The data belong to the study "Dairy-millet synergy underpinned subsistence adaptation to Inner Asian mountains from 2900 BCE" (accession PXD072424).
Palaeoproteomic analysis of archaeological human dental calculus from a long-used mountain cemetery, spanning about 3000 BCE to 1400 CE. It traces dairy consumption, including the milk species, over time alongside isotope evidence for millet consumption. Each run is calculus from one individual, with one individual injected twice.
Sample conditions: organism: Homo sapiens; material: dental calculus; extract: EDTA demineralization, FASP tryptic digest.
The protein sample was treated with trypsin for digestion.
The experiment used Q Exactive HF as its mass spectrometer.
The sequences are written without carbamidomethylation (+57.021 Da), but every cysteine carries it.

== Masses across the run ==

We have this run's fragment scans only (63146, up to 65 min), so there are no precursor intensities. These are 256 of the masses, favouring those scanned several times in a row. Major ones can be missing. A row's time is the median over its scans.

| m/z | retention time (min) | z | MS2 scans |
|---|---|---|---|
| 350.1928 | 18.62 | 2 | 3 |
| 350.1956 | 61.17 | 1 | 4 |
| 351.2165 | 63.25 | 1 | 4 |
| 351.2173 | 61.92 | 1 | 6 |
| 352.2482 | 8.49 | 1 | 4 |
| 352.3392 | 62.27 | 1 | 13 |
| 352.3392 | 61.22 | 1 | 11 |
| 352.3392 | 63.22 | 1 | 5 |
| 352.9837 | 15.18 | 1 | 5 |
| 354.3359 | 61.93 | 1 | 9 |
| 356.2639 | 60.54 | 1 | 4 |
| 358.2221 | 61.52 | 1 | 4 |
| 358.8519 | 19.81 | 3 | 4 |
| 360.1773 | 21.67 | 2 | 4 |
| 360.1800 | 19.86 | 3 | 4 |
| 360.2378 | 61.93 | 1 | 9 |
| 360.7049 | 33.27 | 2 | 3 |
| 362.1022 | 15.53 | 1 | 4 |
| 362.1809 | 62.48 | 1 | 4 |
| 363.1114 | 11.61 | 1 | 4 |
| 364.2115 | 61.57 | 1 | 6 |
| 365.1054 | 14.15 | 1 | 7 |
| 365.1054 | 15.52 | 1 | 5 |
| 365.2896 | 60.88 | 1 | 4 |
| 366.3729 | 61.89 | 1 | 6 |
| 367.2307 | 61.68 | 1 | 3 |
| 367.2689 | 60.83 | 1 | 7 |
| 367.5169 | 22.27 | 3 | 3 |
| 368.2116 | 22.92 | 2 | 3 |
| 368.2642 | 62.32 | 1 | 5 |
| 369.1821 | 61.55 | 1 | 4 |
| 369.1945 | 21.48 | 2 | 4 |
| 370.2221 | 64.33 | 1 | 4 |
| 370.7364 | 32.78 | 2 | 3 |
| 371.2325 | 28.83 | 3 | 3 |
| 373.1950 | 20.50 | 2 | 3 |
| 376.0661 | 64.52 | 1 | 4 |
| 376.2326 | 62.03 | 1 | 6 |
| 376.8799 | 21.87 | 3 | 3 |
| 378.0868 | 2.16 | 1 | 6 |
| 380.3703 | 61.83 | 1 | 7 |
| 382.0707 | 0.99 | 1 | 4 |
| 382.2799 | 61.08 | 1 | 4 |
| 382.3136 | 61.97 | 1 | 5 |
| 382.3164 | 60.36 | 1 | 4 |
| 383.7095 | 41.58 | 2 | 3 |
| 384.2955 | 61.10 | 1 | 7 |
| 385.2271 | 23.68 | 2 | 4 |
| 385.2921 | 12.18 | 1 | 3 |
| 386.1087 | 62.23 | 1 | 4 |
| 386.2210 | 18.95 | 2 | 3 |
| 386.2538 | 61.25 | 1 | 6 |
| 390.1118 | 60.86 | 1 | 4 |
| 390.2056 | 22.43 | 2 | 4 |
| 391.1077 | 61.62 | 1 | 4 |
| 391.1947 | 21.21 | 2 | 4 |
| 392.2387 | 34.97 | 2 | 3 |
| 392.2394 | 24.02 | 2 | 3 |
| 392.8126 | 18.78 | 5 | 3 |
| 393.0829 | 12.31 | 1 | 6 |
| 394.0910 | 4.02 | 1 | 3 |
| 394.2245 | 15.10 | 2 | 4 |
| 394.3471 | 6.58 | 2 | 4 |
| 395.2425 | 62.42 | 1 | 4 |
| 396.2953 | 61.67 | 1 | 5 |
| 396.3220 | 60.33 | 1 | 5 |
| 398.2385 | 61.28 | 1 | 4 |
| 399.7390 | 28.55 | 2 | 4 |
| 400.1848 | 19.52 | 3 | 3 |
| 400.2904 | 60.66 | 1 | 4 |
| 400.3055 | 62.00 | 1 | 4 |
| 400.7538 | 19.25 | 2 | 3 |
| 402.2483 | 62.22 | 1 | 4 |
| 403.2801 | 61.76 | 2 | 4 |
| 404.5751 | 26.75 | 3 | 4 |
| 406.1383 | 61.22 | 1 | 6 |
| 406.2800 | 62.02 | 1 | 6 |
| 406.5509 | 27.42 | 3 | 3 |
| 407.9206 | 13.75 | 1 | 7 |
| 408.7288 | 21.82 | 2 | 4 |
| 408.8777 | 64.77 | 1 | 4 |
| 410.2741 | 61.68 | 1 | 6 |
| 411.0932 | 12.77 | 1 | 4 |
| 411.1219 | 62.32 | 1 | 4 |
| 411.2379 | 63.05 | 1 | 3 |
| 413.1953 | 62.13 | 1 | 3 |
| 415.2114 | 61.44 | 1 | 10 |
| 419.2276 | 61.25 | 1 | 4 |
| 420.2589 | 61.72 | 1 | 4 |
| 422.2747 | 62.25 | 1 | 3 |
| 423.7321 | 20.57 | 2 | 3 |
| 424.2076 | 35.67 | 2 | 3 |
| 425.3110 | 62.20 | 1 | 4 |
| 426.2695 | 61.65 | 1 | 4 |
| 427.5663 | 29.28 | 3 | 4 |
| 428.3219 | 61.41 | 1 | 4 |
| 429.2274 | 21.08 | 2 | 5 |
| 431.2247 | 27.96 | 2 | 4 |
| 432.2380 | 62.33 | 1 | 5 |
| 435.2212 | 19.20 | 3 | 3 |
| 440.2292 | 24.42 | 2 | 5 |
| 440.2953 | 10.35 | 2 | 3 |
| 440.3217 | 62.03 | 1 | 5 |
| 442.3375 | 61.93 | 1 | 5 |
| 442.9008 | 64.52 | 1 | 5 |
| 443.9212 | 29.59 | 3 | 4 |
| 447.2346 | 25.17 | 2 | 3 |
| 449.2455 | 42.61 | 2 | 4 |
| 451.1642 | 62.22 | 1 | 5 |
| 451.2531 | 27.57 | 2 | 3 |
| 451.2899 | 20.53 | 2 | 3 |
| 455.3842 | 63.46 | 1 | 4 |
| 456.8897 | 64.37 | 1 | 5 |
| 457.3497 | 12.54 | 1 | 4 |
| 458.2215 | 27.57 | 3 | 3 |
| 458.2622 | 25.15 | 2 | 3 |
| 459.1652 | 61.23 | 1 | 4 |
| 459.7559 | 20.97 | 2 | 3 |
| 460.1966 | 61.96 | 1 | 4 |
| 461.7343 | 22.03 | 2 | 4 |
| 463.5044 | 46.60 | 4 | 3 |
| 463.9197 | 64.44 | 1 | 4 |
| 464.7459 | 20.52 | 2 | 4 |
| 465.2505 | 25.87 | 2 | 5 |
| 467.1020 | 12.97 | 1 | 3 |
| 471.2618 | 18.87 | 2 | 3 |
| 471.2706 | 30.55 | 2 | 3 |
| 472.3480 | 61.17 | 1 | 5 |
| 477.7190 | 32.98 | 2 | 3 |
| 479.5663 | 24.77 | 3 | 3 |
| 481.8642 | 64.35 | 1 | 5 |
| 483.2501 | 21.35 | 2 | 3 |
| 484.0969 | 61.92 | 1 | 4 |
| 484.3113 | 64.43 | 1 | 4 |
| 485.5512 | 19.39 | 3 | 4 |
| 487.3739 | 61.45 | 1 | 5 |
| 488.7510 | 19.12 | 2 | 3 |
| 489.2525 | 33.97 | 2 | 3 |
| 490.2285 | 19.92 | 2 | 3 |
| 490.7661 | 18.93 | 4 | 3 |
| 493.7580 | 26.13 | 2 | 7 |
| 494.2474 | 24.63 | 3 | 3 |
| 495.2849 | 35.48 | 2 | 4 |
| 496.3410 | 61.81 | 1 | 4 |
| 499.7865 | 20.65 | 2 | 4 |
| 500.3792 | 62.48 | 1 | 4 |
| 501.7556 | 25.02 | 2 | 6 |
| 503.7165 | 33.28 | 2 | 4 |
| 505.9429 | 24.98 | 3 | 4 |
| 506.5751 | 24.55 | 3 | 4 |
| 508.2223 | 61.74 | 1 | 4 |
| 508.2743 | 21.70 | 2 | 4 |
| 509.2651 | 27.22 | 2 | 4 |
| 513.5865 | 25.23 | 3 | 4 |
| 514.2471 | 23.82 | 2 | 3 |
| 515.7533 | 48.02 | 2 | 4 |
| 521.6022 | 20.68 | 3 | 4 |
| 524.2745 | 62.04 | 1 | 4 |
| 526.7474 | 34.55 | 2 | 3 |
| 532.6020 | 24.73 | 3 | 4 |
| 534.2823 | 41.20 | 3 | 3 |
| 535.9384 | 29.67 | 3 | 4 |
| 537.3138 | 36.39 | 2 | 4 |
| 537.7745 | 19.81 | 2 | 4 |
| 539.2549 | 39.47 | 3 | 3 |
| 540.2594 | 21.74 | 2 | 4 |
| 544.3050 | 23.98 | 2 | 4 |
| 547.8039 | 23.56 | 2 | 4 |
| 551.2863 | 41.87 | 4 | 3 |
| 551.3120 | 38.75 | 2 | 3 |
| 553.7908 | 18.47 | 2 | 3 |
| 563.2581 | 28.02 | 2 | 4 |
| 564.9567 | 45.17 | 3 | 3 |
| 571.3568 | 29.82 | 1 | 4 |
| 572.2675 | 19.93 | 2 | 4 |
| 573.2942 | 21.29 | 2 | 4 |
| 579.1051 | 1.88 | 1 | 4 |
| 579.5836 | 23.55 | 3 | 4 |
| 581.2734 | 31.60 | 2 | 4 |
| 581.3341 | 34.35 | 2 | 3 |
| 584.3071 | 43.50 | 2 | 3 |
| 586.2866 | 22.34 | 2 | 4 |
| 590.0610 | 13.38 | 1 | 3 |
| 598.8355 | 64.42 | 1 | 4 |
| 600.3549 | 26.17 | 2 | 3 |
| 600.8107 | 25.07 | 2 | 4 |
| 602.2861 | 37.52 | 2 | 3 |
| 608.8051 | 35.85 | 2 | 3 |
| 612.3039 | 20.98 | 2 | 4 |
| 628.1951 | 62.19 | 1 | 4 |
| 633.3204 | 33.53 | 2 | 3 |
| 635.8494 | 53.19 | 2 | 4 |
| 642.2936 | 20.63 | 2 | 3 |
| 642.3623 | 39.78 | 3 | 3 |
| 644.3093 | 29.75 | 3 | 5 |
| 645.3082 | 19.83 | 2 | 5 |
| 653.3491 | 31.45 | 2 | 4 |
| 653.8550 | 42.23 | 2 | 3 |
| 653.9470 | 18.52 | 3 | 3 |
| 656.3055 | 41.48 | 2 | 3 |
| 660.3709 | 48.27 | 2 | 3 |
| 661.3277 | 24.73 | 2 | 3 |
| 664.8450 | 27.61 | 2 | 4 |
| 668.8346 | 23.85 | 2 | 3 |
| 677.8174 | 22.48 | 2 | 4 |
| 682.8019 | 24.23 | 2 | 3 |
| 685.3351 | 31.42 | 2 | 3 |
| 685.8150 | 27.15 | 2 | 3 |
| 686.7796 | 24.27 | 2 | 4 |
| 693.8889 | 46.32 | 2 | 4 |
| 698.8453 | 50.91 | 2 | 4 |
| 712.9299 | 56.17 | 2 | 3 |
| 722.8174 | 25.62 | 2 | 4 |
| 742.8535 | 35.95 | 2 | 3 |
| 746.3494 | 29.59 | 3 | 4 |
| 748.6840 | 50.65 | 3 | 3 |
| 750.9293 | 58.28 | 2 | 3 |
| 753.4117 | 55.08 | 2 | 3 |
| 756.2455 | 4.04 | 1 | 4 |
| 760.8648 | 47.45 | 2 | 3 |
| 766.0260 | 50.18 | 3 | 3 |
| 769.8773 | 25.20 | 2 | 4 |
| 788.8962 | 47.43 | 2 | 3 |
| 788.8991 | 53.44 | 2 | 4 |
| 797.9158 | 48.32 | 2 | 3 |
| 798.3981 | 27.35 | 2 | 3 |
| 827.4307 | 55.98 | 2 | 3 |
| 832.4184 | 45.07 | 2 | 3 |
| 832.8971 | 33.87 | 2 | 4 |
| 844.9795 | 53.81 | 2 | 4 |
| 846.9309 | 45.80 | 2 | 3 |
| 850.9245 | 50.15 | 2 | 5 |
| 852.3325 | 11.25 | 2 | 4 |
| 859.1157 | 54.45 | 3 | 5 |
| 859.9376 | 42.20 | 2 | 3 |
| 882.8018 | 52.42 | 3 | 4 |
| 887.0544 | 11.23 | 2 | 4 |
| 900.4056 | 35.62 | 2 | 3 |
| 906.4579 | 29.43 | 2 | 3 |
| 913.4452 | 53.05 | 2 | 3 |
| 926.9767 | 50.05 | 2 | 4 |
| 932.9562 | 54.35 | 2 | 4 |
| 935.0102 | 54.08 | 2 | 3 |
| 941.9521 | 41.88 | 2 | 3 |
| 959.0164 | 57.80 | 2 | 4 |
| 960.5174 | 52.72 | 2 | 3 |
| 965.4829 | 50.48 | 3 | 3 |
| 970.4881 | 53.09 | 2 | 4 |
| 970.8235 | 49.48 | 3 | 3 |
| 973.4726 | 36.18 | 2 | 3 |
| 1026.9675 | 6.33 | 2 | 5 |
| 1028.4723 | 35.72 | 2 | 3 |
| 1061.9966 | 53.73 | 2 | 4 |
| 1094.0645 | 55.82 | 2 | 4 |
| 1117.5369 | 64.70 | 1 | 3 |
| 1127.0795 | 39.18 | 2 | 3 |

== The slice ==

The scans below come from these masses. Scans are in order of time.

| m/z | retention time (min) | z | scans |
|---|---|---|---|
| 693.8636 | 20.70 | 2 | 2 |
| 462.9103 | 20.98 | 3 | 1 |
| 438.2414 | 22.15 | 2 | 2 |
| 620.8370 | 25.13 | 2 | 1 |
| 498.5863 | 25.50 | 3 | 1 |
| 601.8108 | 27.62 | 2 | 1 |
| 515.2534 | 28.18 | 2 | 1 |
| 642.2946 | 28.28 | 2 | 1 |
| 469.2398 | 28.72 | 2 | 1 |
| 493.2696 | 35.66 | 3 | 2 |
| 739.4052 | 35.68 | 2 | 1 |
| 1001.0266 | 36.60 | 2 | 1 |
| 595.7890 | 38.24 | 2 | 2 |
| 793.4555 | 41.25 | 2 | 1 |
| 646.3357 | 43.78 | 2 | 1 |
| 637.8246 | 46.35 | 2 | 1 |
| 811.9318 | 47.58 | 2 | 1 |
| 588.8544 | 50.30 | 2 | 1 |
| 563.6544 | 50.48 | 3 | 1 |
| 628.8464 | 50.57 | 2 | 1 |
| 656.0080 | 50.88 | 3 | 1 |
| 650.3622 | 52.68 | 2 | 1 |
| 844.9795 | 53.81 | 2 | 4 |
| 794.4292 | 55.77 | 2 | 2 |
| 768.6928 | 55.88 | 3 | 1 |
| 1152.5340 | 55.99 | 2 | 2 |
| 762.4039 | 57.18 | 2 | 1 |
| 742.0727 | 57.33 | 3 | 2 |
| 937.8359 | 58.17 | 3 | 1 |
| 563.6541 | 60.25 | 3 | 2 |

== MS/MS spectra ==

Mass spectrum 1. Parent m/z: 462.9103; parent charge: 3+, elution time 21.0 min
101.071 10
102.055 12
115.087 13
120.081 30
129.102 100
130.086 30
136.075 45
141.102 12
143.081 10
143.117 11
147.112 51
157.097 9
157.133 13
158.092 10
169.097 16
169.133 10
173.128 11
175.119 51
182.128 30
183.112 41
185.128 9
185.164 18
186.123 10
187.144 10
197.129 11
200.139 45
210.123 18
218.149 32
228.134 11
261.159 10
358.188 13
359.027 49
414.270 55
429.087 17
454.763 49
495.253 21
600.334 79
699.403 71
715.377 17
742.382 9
Putative peptide: TSPATITPEDAKR
Reliability: about even
Peaks accounted for: immonium E = 102.055 | y1-17 = 158.092 | y1 = 175.119 | y6^2 = 358.188 | y6 = 715.377

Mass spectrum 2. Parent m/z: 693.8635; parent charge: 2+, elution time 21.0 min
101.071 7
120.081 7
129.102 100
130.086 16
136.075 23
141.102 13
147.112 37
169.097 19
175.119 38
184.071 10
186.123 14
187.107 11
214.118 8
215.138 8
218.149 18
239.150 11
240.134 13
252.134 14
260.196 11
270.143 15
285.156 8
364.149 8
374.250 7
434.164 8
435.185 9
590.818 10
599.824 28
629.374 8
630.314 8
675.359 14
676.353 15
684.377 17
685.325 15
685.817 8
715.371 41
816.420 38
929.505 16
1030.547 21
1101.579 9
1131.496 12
Putative peptide: TSPATITPEDAKR
Reliability: almost certain
Peaks accounted for: y1 = 175.119 | internal PAT-18 = 252.134 | internal PAT = 270.143 | y3 = 374.250 | y11-18^2 = 590.818 | y11^2 = 599.824 | y6 = 715.371 | y7 = 816.420 | y8 = 929.505 | y9 = 1030.547 | y10 = 1101.579

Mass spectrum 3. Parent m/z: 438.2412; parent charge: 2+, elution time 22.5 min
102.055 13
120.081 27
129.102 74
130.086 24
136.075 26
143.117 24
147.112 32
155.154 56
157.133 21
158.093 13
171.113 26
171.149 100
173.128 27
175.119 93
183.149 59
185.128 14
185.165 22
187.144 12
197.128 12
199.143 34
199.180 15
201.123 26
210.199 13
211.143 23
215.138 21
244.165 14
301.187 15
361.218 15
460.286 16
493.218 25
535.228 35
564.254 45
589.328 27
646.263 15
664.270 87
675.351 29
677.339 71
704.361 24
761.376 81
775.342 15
Putative peptide: IGDEVVSR selected as M+1
Reliability: highly likely
Peaks accounted for: immonium E = 102.055 | a2 = 143.117 | y1-17 = 158.093 | b2 = 171.113 | y1 = 175.119 | y3 = 361.218 | y4 = 460.286 | y5 = 589.328 | y6 = 704.361 | y7 = 761.376

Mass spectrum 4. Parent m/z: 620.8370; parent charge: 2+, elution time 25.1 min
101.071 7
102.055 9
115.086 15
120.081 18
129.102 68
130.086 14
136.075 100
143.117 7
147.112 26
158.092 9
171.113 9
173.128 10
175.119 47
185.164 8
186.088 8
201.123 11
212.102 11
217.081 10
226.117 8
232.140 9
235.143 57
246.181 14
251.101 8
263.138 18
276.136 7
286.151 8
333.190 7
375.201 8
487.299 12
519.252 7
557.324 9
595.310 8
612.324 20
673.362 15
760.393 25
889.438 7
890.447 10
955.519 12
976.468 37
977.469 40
Putative peptide: REPLALEQER
Reliability: about even
Peaks accounted for: immonium Q = 101.071 | immonium E = 102.055 | y1-17 = 158.092 | y1 = 175.119 | b2 = 286.151 | parent-17^2 = 612.324 | y8 = 955.519

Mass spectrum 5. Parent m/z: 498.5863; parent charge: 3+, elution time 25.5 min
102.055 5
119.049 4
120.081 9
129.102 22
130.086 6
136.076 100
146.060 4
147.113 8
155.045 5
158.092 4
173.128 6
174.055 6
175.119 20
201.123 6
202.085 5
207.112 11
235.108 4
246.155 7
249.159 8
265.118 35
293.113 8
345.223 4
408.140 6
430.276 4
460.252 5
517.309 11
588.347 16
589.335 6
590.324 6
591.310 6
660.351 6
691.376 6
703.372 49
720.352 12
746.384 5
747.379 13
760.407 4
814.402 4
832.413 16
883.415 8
Putative peptide: GDTTVTDLTTGEKR
Reliability: highly likely
Peaks accounted for: immonium E = 102.055 | b2-18 = 155.045 | y1-17 = 158.092 | y1 = 175.119 | y8^2 = 460.252 | y5 = 590.324 | y6 = 691.376 | parent^2 = 747.379

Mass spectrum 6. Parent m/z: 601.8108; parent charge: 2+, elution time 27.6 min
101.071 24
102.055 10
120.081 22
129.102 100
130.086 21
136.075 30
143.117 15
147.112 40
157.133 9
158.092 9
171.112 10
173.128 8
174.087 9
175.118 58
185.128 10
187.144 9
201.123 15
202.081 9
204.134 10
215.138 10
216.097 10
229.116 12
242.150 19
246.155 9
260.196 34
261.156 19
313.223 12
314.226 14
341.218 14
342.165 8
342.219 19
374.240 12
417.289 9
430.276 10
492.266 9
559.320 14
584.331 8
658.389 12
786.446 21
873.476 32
Putative peptide: NSQSGAVEALAR
Reliability: almost certain
Peaks accounted for: immonium Q = 101.071 | immonium E = 102.055 | y1-17 = 158.092 | a2 = 174.087 | y1 = 175.118 | b2 = 202.081 | internal SGA = 216.097 | y2 = 246.155 | y4 = 430.276 | y10-18^2 = 492.266 | y5 = 559.320 | y6 = 658.389 | y8 = 786.446 | y9 = 873.476

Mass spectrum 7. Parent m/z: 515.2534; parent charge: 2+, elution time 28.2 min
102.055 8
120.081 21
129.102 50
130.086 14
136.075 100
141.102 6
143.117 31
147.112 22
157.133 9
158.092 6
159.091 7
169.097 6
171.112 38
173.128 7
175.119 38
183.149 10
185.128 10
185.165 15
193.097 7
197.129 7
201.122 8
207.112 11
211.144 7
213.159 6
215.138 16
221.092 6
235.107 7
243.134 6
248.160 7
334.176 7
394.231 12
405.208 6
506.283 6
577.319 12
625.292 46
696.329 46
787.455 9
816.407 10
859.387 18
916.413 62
Putative peptide: IGYAGYTER
Reliability: highly likely
Peaks accounted for: immonium E = 102.055 | immonium Y = 136.075 | a2 = 143.117 | y1-17 = 158.092 | b2 = 171.112 | y1 = 175.119 | internal GY-28 = 193.097 | internal YA-28 = 207.112 | internal GY = 221.092 | internal YA = 235.107 | b3 = 334.176 | b4 = 405.208 | b6 = 625.292 | y6 = 696.329 | y7 = 859.387 | y8 = 916.413

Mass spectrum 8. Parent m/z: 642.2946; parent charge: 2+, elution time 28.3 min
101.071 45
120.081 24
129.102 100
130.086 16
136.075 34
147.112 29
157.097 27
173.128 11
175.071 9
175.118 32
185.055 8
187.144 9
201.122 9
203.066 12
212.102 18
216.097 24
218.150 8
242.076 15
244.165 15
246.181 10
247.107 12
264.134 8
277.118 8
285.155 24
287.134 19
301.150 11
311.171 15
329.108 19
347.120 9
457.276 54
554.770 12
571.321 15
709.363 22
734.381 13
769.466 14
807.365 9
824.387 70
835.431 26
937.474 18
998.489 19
Putative peptide: DSGSLN[+0.9840]GTYVNR
Reliability: highly likely
Peaks accounted for: immonium Y = 136.075 | a2 = 175.071 | y1 = 175.118 | b2-18 = 185.055 | b2 = 203.066 | b3-18 = 242.076 | b4-18 = 329.108 | b4 = 347.120 | y6 = 709.363 | y7-17 = 807.365 | y7 = 824.387 | y8 = 937.474

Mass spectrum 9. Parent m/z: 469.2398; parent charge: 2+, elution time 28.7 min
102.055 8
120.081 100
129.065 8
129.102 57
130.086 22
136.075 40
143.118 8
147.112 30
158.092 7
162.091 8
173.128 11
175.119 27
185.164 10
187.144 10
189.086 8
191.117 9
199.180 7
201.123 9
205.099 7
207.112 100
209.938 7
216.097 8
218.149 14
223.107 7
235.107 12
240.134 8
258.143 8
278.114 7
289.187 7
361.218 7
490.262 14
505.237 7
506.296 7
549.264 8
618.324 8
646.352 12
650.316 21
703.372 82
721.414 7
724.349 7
Putative peptide: SFGGVQ[+0.9840]VSR
Reliability: almost certain
Peaks accounted for: immonium F = 120.081 | y1-17 = 158.092 | y1 = 175.119 | internal FG = 205.099 | a2 = 207.112 | b2 = 235.107 | y3 = 361.218 | y4 = 490.262 | y6 = 646.352 | y7 = 703.372

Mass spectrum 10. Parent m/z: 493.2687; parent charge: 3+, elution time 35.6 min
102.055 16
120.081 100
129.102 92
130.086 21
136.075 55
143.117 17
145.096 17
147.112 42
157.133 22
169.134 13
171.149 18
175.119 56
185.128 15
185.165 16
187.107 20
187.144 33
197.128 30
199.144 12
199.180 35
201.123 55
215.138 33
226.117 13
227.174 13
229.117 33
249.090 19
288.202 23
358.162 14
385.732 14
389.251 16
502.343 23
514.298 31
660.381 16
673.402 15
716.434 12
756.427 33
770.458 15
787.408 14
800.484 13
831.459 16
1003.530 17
Putative peptide: M[+15.9949]TLLTADDVLNKK
Reliability: almost certain
Peaks accounted for: y1-18 = 129.102 | y1-17 = 130.086 | y1 = 147.112 | b2 = 249.090 | y3 = 389.251 | y4 = 502.343 | y6 = 716.434 | y7 = 831.459 | y9 = 1003.530

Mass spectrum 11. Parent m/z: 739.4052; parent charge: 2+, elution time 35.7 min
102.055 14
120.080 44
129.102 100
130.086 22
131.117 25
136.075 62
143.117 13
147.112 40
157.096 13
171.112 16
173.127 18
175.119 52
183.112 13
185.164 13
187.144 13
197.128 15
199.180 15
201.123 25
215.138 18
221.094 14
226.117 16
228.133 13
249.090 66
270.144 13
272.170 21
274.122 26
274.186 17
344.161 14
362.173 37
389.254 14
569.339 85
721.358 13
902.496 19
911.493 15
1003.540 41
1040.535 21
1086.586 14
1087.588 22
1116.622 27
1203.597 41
Same neutral mass as scan 10, at another charge and at about the same time. The peaks in common include that scan's b2, y1, y3 and y9.
Putative peptide: M[+15.9949]TLLTADDVLNKK
Reliability: almost certain
Peaks accounted for: y1-18 = 129.102 | y1-17 = 130.086 | y1 = 147.112 | a2 = 221.094 | b2 = 249.090 | b3-18 = 344.161 | b3 = 362.173 | y3 = 389.254 | y8 = 902.496 | y9 = 1003.540 | y10 = 1116.622 | b11 = 1203.597

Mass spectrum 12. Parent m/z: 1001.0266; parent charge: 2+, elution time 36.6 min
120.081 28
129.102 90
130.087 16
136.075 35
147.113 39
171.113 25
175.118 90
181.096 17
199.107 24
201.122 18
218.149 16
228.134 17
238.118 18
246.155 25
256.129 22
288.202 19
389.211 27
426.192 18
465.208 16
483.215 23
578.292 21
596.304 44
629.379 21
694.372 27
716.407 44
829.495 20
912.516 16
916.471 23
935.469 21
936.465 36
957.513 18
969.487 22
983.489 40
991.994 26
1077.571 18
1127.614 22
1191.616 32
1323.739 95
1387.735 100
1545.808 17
Putative peptide: IGPTSGTPVNTM[+15.9949]ISGGGVIAR
Reliability: almost certain
Peaks accounted for: b2 = 171.113 | y1 = 175.118 | internal GPT-18 = 238.118 | y2 = 246.155 | internal GPT = 256.129 | y12^2 = 596.304 | y7 = 629.379 | y14^2 = 694.372 | y8 = 716.407 | y9 = 829.495 | y20-18^2 = 935.469 | y11 = 1077.571 | y12-64 = 1127.614 | y12 = 1191.616 | y14-64 = 1323.739 | y14 = 1387.735 | y16 = 1545.808

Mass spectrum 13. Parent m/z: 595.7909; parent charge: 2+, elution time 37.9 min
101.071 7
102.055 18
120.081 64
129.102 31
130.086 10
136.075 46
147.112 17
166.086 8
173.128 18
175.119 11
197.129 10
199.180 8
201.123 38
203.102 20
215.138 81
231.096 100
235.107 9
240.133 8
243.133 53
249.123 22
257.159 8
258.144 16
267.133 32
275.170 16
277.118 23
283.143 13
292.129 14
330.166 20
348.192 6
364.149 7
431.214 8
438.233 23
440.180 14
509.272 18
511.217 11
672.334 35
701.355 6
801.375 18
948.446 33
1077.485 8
Putative peptide: LEFEYAYQK
Reliability: almost certain
Peaks accounted for: immonium Q = 101.071 | immonium E = 102.055 | immonium F = 120.081 | y1-18 = 129.102 | y1-17 = 130.086 | immonium Y = 136.075 | y1 = 147.112 | a2 = 215.138 | internal YA = 235.107 | b2 = 243.133 | internal EF-28 = 249.123 | y2-18 = 257.159 | y2-17 = 258.144 | y2 = 275.170 | internal EF = 277.118 | internal YQ = 292.129 | internal EYA = 364.149 | y3 = 438.233 | internal FEY = 440.180 | y4 = 509.272 | internal FEYA = 511.217 | y5 = 672.334 | y6 = 801.375 | y7 = 948.446 | y8 = 1077.485

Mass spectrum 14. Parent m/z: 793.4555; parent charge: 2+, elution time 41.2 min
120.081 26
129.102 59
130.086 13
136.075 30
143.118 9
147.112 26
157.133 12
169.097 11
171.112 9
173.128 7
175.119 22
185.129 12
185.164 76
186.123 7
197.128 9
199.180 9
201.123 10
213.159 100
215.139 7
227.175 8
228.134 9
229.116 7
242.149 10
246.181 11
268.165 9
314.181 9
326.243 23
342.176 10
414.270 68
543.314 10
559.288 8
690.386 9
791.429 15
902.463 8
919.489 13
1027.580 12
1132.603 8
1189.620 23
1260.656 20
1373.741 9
Putative peptide: VIIAGGGVQTFEPAVK
Reliability: almost certain
Peaks accounted for: immonium F = 120.081 | y1-18 = 129.102 | y1-17 = 130.086 | internal AV-28 = 143.118 | y1 = 147.112 | internal IA-28 = 157.133 | internal PA = 169.097 | internal AV = 171.112 | internal IA = 185.129 | a2 = 185.164 | internal II-28 = 199.180 | b2 = 213.159 | internal II = 227.175 | internal VQ = 228.134 | internal IAG = 242.149 | y2 = 246.181 | internal PAV = 268.165 | b3 = 326.243 | internal GGVQ = 342.176 | y4 = 414.270 | y5 = 543.314 | y6 = 690.386 | y7 = 791.429 | y8-17 = 902.463 | y8 = 919.489 | y11 = 1132.603 | y12 = 1189.620 | y13 = 1260.656 | y14 = 1373.741

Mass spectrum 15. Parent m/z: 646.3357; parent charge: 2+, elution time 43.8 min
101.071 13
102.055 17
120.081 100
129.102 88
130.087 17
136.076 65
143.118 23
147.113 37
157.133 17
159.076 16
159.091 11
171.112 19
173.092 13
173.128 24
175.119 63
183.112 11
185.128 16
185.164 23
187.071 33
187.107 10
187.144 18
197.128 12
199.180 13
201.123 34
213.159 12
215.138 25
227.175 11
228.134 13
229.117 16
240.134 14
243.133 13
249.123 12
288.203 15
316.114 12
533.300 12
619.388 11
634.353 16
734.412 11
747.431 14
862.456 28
Putative peptide: GEEIDLTSITGR selected as M+1
Reliability: almost certain
Peaks accounted for: immonium E = 102.055 | a2 = 159.076 | y1 = 175.119 | b2 = 187.071 | b3 = 316.114 | y5 = 533.300 | y6 = 634.353 | y7 = 747.431 | y8 = 862.456

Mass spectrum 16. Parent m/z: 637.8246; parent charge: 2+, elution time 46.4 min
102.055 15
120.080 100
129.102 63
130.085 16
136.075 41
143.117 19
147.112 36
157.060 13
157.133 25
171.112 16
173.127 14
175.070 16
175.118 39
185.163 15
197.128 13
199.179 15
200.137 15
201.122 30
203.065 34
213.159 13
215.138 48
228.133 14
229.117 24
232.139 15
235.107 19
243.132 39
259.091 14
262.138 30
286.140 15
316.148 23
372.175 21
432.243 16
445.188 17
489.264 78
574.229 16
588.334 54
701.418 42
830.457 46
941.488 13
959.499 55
Putative peptide: SDIEEIVGGIDK
Reliability: almost certain
Peaks accounted for: immonium E = 102.055 | y1-18 = 129.102 | y1-17 = 130.085 | internal GI-28 = 143.117 | y1 = 147.112 | internal GI = 171.112 | a2 = 175.070 | internal IV-28 = 185.163 | internal DI-28 = 201.122 | b2 = 203.065 | internal IV = 213.159 | internal IE-28 = 215.138 | internal GGI = 228.133 | internal DI = 229.117 | internal IE = 243.132 | internal EE = 259.091 | y2 = 262.138 | internal GID = 286.140 | b3 = 316.148 | internal IEE = 372.175 | y4 = 432.243 | b4 = 445.188 | y5 = 489.264 | b5 = 574.229 | y6 = 588.334 | y7 = 701.418 | y8 = 830.457 | y9-18 = 941.488 | y9 = 959.499

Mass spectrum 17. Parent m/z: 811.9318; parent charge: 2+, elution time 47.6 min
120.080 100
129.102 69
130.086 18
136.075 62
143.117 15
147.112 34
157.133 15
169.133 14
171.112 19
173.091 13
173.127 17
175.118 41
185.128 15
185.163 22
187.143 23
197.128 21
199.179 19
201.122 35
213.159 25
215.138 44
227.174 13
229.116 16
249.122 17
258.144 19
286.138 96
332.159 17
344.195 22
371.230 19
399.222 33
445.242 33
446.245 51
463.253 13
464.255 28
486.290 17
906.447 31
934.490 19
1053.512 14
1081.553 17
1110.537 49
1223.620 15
Putative peptide: ADVLIGFGGGSALDTTK selected as M+1
Reliability: highly likely
Peaks accounted for: immonium F = 120.080 | y1-18 = 129.102 | y1-17 = 130.086 | y1 = 147.112 | a3 = 258.144 | b3 = 286.138 | a4 = 371.230 | b4 = 399.222 | y10 = 906.447 | y11 = 1053.512 | y12 = 1110.537 | y13 = 1223.620

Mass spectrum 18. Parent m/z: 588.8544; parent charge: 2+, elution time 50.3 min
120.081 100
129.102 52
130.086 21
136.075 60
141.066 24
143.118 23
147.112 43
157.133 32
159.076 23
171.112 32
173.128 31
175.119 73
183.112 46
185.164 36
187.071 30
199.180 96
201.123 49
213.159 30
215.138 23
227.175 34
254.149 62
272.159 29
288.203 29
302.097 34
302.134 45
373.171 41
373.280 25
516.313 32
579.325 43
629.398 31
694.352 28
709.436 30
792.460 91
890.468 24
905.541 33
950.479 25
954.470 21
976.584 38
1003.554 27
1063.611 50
Putative peptide: ISAIYLVELR
Reliability: almost certain
Peaks accounted for: immonium Y = 136.075 | internal SA-18 = 141.066 | internal SA = 159.076 | a2 = 173.128 | y1 = 175.119 | b2-18 = 183.112 | internal LV-28 = 185.164 | b2 = 201.123 | internal LV = 213.159 | b3-18 = 254.149 | b3 = 272.159 | y2 = 288.203 | y4 = 516.313 | y5 = 629.398 | y6 = 792.460 | y7 = 905.541 | y8 = 976.584 | y9 = 1063.611

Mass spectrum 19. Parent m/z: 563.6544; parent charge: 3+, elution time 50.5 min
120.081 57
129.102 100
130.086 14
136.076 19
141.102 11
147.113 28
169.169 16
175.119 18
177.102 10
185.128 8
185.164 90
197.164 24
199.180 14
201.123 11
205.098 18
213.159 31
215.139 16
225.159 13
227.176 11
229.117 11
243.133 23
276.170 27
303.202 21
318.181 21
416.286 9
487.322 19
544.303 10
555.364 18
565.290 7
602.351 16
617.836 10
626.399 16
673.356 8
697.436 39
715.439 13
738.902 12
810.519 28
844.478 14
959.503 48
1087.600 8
Putative peptide: QLDNYVKILEGLGVK
Reliability: more likely than not
Peaks accounted for: y1-18 = 129.102 | y1-17 = 130.086 | immonium Y = 136.076 | y1 = 147.113 | y3 = 303.202 | y4 = 416.286 | b9^2 = 544.303 | y6 = 602.351 | y7-18 = 697.436 | y7 = 715.439 | y8-18 = 810.519 | b9 = 1087.600

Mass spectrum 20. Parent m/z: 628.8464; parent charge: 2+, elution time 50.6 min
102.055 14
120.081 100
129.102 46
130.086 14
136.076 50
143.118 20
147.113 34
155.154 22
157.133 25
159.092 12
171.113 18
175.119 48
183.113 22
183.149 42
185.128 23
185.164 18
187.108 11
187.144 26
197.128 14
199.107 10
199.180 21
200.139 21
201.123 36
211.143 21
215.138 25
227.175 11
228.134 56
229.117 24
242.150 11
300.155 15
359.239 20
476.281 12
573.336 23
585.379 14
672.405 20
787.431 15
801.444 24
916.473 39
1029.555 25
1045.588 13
Putative peptide: LNLDEVVDIAR
Reliability: almost certain
Peaks accounted for: immonium E = 102.055 | y1 = 175.119 | a2 = 200.139 | b2 = 228.134 | internal DIA = 300.155 | y3 = 359.239 | y5 = 573.336 | y6 = 672.405 | y7 = 801.444 | y8 = 916.473 | y9 = 1029.555

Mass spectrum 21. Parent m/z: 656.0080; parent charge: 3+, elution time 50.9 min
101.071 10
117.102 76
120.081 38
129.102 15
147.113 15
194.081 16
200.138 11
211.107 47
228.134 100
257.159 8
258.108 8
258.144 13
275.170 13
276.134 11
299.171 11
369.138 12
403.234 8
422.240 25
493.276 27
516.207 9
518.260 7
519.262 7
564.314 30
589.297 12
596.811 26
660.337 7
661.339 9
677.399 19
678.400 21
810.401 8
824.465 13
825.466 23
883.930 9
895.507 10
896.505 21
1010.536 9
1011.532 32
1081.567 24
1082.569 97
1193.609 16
Putative peptide: EADLTKVQADAFLAAFQK
Reliability: highly likely
Peaks accounted for: immonium Q = 101.071 | immonium F = 120.081 | y1-18 = 129.102 | y1 = 147.113 | y2-18 = 257.159 | internal ADA = 258.108 | y2-17 = 258.144 | y2 = 275.170 | internal VQA = 299.171 | internal AFLA = 403.234 | y3 = 422.240 | y4 = 493.276 | y5 = 564.314 | y6 = 677.399 | y7 = 824.465 | y8 = 895.507 | y9 = 1010.536 | y10 = 1081.567

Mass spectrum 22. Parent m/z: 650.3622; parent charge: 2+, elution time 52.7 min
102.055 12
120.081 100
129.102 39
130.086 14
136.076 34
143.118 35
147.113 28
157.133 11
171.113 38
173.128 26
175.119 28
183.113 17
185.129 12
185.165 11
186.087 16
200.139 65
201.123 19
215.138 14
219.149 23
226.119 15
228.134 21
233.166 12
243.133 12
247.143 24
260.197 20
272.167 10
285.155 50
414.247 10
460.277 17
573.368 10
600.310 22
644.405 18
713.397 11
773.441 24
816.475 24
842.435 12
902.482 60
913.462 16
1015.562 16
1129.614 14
Putative peptide: VANIEEALAELK
Reliability: almost certain
Peaks accounted for: immonium E = 102.055 | y1-18 = 129.102 | y1-17 = 130.086 | a2 = 143.118 | y1 = 147.113 | b2 = 171.113 | y2 = 260.197 | b3 = 285.155 | y4 = 460.277 | y5 = 573.368 | y6 = 644.405 | y7 = 773.441 | y8 = 902.482 | y9 = 1015.562 | y10 = 1129.614

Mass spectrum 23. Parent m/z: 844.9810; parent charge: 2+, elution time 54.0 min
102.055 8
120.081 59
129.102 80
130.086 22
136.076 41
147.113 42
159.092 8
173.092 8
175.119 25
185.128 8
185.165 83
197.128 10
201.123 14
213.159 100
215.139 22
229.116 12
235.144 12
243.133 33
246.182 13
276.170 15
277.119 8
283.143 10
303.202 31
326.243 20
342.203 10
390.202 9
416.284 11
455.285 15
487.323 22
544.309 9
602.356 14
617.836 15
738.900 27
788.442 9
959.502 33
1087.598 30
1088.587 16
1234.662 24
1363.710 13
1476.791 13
Putative peptide: QLDNYVKILEGLGVK
Reliability: more likely than not
Peaks accounted for: immonium E = 102.055 | y1-18 = 129.102 | y1-17 = 130.086 | immonium Y = 136.076 | y1 = 147.113 | y2 = 246.182 | y3 = 303.202 | y4 = 416.284 | b9^2 = 544.309 | y6 = 602.356 | b9 = 1087.598

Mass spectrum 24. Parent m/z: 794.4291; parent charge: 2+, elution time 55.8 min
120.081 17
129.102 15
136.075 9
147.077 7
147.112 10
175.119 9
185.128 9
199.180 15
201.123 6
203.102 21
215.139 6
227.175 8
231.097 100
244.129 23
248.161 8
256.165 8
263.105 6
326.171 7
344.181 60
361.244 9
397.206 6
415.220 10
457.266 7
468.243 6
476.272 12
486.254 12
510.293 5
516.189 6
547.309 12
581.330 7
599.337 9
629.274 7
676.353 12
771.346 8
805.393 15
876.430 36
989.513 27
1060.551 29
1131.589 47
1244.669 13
Putative peptide: TELIAAIAEEADLTK
Reliability: almost certain
Peaks accounted for: y1-18 = 129.102 | y1 = 147.112 | internal IA = 185.128 | internal LI-28 = 199.180 | a2 = 203.102 | internal LT = 215.139 | internal LI = 227.175 | b2 = 231.097 | y2 = 248.161 | internal IAA = 256.165 | b3-18 = 326.171 | b3 = 344.181 | y3 = 361.244 | b4 = 457.266 | y4 = 476.272 | y9-18^2 = 486.254 | b5-18 = 510.293 | y5 = 547.309 | b6-18 = 581.330 | b6 = 599.337 | y6 = 676.353 | y7 = 805.393 | y8 = 876.430 | y9 = 989.513 | y10 = 1060.551 | y11 = 1131.589 | y12 = 1244.669

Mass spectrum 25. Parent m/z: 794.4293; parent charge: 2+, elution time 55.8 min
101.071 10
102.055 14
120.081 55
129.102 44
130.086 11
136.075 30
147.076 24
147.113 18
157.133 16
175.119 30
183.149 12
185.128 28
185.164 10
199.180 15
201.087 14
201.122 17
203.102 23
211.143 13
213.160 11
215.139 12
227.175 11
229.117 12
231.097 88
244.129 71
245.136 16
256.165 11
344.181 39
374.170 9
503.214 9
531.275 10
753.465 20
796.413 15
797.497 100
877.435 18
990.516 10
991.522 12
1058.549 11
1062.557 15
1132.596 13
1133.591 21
The same precursor as scan 24 and at about the same time. Recurring here: scan 24's b2, b3 and y1.
Putative peptide: TELIAAIAEEADLTK
Reliability: about even
Peaks accounted for: immonium E = 102.055 | y1-18 = 129.102 | y1-17 = 130.086 | y1 = 147.113 | a2 = 203.102 | b2 = 231.097 | b3 = 344.181

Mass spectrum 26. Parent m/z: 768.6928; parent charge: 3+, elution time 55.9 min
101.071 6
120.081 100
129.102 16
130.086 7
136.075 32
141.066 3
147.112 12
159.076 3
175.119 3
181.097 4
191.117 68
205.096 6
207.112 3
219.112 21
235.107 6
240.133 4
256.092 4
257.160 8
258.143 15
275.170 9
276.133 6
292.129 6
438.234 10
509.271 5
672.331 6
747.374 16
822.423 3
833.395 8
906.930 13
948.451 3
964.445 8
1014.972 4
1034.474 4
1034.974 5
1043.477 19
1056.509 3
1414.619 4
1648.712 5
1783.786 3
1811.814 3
Compared with scan 13, the neutral mass is about 1113.49 Da heavier. The peaks in common include scan 13's y1, y2, y3, y4, y5 and y7.
Putative peptide: AFGTDFGDFRLEFEYAYQK
Reliability: almost certain
Peaks accounted for: immonium Q = 101.071 | immonium F = 120.081 | y1-18 = 129.102 | y1-17 = 130.086 | immonium Y = 136.075 | internal GT-18 = 141.066 | y1 = 147.112 | internal GT = 159.076 | a2 = 191.117 | internal FG = 205.096 | internal YA-28 = 207.112 | b2 = 219.112 | internal YA = 235.107 | y2-18 = 257.160 | y2-17 = 258.143 | y2 = 275.170 | b3 = 276.133 | internal YQ = 292.129 | y3 = 438.234 | y4 = 509.271 | y5 = 672.331 | y11^2 = 747.374 | y13^2 = 833.395 | y14^2 = 906.930 | y7 = 948.451 | y15^2 = 964.445 | y16^2 = 1014.972 | y17-18^2 = 1034.474 | y17-17^2 = 1034.974 | y17^2 = 1043.477

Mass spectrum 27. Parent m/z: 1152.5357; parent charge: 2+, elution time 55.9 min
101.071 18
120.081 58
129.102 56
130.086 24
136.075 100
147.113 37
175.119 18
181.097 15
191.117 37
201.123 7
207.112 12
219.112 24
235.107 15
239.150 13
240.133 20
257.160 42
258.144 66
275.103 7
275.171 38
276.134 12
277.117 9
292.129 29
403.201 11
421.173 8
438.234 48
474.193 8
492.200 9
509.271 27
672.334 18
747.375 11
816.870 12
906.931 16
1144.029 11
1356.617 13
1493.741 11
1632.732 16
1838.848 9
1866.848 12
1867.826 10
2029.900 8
Same neutral mass as scan 26, at another charge and at about the same time. Recurring here: that scan's b3, y1, y2, y3, y4, y5, y11^2 and y14^2.
Putative peptide: AFGTDFGDFRLEFEYAYQK
Reliability: almost certain
Peaks accounted for: immonium Q = 101.071 | immonium F = 120.081 | y1-18 = 129.102 | y1-17 = 130.086 | immonium Y = 136.075 | y1 = 147.113 | a2 = 191.117 | internal YA-28 = 207.112 | b2 = 219.112 | internal YA = 235.107 | y2-18 = 257.160 | y2-17 = 258.144 | y2 = 275.171 | b3 = 276.134 | internal EF = 277.117 | internal YQ = 292.129 | internal FGTD = 421.173 | y3 = 438.234 | b5-18 = 474.193 | y4 = 509.271 | y5 = 672.334 | y11^2 = 747.375 | b14^2 = 816.870 | y14^2 = 906.931 | parent-17^2 = 1144.029 | b12 = 1356.617 | y11 = 1493.741 | b14 = 1632.732 | b17 = 2029.900

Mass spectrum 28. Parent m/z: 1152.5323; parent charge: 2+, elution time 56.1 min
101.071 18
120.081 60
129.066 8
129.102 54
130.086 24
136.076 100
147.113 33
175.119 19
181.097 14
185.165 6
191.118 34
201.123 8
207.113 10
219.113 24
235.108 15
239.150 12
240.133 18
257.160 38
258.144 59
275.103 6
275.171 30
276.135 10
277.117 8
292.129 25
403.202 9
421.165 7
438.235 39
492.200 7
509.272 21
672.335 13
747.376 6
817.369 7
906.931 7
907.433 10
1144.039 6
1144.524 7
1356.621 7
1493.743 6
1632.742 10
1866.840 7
Same neutral mass as scan 26, in a different charge state and at about the same time. The peaks in common include scan 26's b3, y1, y2, y3, y4, y5, y11^2 and y14^2.
Putative peptide: AFGTDFGDFRLEFEYAYQK
Reliability: almost certain
Peaks accounted for: immonium Q = 101.071 | immonium F = 120.081 | y1-18 = 129.102 | y1-17 = 130.086 | immonium Y = 136.076 | y1 = 147.113 | a2 = 191.118 | internal YA-28 = 207.113 | b2 = 219.113 | internal YA = 235.108 | y2-18 = 257.160 | y2-17 = 258.144 | y2 = 275.171 | b3 = 276.135 | internal EF = 277.117 | internal YQ = 292.129 | y3 = 438.235 | y4 = 509.272 | y5 = 672.335 | y11^2 = 747.376 | y14^2 = 906.931 | y14^2 M+1 = 907.433 | b12 = 1356.621 | y11 = 1493.743 | b14 = 1632.742 | b16 = 1866.840

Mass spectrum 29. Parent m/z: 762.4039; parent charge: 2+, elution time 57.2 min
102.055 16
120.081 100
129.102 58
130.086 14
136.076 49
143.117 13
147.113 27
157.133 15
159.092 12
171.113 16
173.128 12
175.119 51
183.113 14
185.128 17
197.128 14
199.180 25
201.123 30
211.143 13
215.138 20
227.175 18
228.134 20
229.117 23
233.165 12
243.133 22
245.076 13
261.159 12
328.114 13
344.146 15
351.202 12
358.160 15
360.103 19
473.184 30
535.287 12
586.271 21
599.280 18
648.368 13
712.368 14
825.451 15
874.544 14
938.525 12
Putative peptide: IDDELLLITM[+15.9949]FGK
Reliability: almost certain
Peaks accounted for: immonium E = 102.055 | immonium F = 120.081 | y1-18 = 129.102 | y1-17 = 130.086 | y1 = 147.113 | a2 = 201.123 | b2 = 229.117 | b3 = 344.146 | y3 = 351.202 | internal DEL = 358.160 | internal DDE = 360.103 | b4 = 473.184 | y5-64 = 535.287 | b5 = 586.271 | y5 = 599.280 | y6-64 = 648.368 | y6 = 712.368 | y7 = 825.451 | y8 = 938.525

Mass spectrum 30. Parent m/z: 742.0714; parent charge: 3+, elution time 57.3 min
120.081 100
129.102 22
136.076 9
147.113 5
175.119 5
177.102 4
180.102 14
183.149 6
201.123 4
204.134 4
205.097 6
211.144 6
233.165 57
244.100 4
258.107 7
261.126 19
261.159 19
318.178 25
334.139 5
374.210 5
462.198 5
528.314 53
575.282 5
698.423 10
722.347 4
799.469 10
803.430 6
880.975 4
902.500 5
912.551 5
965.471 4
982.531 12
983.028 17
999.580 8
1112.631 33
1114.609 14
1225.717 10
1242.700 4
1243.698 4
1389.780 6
Putative peptide: FLGFEQIFKN[+0.9840]SLTGLPIGGGK
Reliability: almost certain
Peaks accounted for: immonium F = 120.081 | y1-18 = 129.102 | y1 = 147.113 | internal GF-28 = 177.102 | internal LP-28 = 183.149 | internal SL = 201.123 | y2 = 204.134 | internal GF = 205.097 | internal LP = 211.144 | a2 = 233.165 | internal EQ = 258.107 | b2 = 261.159 | b3 = 318.178 | internal GFE = 334.139 | internal GFEQ = 462.198 | y6 = 528.314 | y8 = 698.423 | b6 = 722.347 | y9 = 799.469 | y10 = 912.551 | b8-17 = 965.471 | b18^2 = 982.531 | b18^2 M+1 = 983.028 | y11 = 999.580 | y12 = 1114.609 | y13 = 1242.700 | y13 M+1 = 1243.698 | y14 = 1389.780

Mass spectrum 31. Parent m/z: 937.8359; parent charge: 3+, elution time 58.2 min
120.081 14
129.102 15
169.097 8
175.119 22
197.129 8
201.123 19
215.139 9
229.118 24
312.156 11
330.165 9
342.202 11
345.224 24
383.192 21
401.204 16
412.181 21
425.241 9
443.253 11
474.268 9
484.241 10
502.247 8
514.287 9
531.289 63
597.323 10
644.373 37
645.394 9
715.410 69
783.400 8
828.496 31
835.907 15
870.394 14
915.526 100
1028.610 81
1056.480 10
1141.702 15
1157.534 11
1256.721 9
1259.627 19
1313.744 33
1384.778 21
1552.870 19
Putative peptide: LTEIAGLEQNWTAANIAEELIEKVR
Reliability: about even
Peaks accounted for: y1 = 175.119 | b2-18 = 197.129 | b2 = 215.139 | y11 = 1313.744 | y12 = 1384.778

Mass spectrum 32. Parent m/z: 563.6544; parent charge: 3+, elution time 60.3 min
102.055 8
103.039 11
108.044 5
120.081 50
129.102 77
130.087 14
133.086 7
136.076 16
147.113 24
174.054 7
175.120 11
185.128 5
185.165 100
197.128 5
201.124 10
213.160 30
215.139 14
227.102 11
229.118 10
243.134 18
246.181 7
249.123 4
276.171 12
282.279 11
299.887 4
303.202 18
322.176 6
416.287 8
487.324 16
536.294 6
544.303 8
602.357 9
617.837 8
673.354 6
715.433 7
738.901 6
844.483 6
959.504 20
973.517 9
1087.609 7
Putative peptide: QLDNYVKILEGLGVK
Reliability: highly likely
Peaks accounted for: immonium E = 102.055 | y1-18 = 129.102 | y1-17 = 130.087 | immonium Y = 136.076 | y1 = 147.113 | y2 = 246.181 | y3 = 303.202 | y4 = 416.287 | b9^2 = 544.303 | y6 = 602.357 | y7 = 715.433 | b9 = 1087.609

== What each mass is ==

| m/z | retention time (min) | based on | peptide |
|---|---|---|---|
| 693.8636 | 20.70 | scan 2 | TSPATITPEDAKR |
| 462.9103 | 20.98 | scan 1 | TSPATITPEDAKR (uncertain) |
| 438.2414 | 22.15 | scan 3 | IGDEVVSR selected as M+1 |
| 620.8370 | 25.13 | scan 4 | REPLALEQER (uncertain) |
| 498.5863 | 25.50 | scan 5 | GDTTVTDLTTGEKR |
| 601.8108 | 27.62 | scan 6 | NSQSGAVEALAR |
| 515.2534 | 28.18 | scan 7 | IGYAGYTER |
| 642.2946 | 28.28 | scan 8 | DSGSLN[+0.9840]GTYVNR |
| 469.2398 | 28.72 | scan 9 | SFGGVQ[+0.9840]VSR |
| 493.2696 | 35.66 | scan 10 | M[+15.9949]TLLTADDVLNKK |
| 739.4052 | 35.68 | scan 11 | M[+15.9949]TLLTADDVLNKK |
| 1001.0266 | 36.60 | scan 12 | IGPTSGTPVNTM[+15.9949]ISGGGVIAR |
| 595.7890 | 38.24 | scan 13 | LEFEYAYQK |
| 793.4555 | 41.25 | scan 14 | VIIAGGGVQTFEPAVK |
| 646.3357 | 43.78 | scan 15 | GEEIDLTSITGR selected as M+1 |
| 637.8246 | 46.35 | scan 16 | SDIEEIVGGIDK |
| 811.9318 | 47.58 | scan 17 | ADVLIGFGGGSALDTTK selected as M+1 |
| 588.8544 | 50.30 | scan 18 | ISAIYLVELR |
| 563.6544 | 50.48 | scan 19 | QLDNYVKILEGLGVK (uncertain) |
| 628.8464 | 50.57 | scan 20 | LNLDEVVDIAR |
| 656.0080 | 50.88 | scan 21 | EADLTKVQADAFLAAFQK |
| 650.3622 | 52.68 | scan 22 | VANIEEALAELK |
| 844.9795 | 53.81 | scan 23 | QLDNYVKILEGLGVK (uncertain) |
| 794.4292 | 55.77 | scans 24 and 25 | TELIAAIAEEADLTK |
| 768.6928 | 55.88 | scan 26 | AFGTDFGDFRLEFEYAYQK |
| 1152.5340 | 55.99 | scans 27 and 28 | AFGTDFGDFRLEFEYAYQK |
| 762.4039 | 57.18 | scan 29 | IDDELLLITM[+15.9949]FGK |
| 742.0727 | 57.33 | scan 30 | FLGFEQIFKN[+0.9840]SLTGLPIGGGK |
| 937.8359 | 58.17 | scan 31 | LTEIAGLEQNWTAANIAEELIEKVR (uncertain) |
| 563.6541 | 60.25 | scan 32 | QLDNYVKILEGLGVK |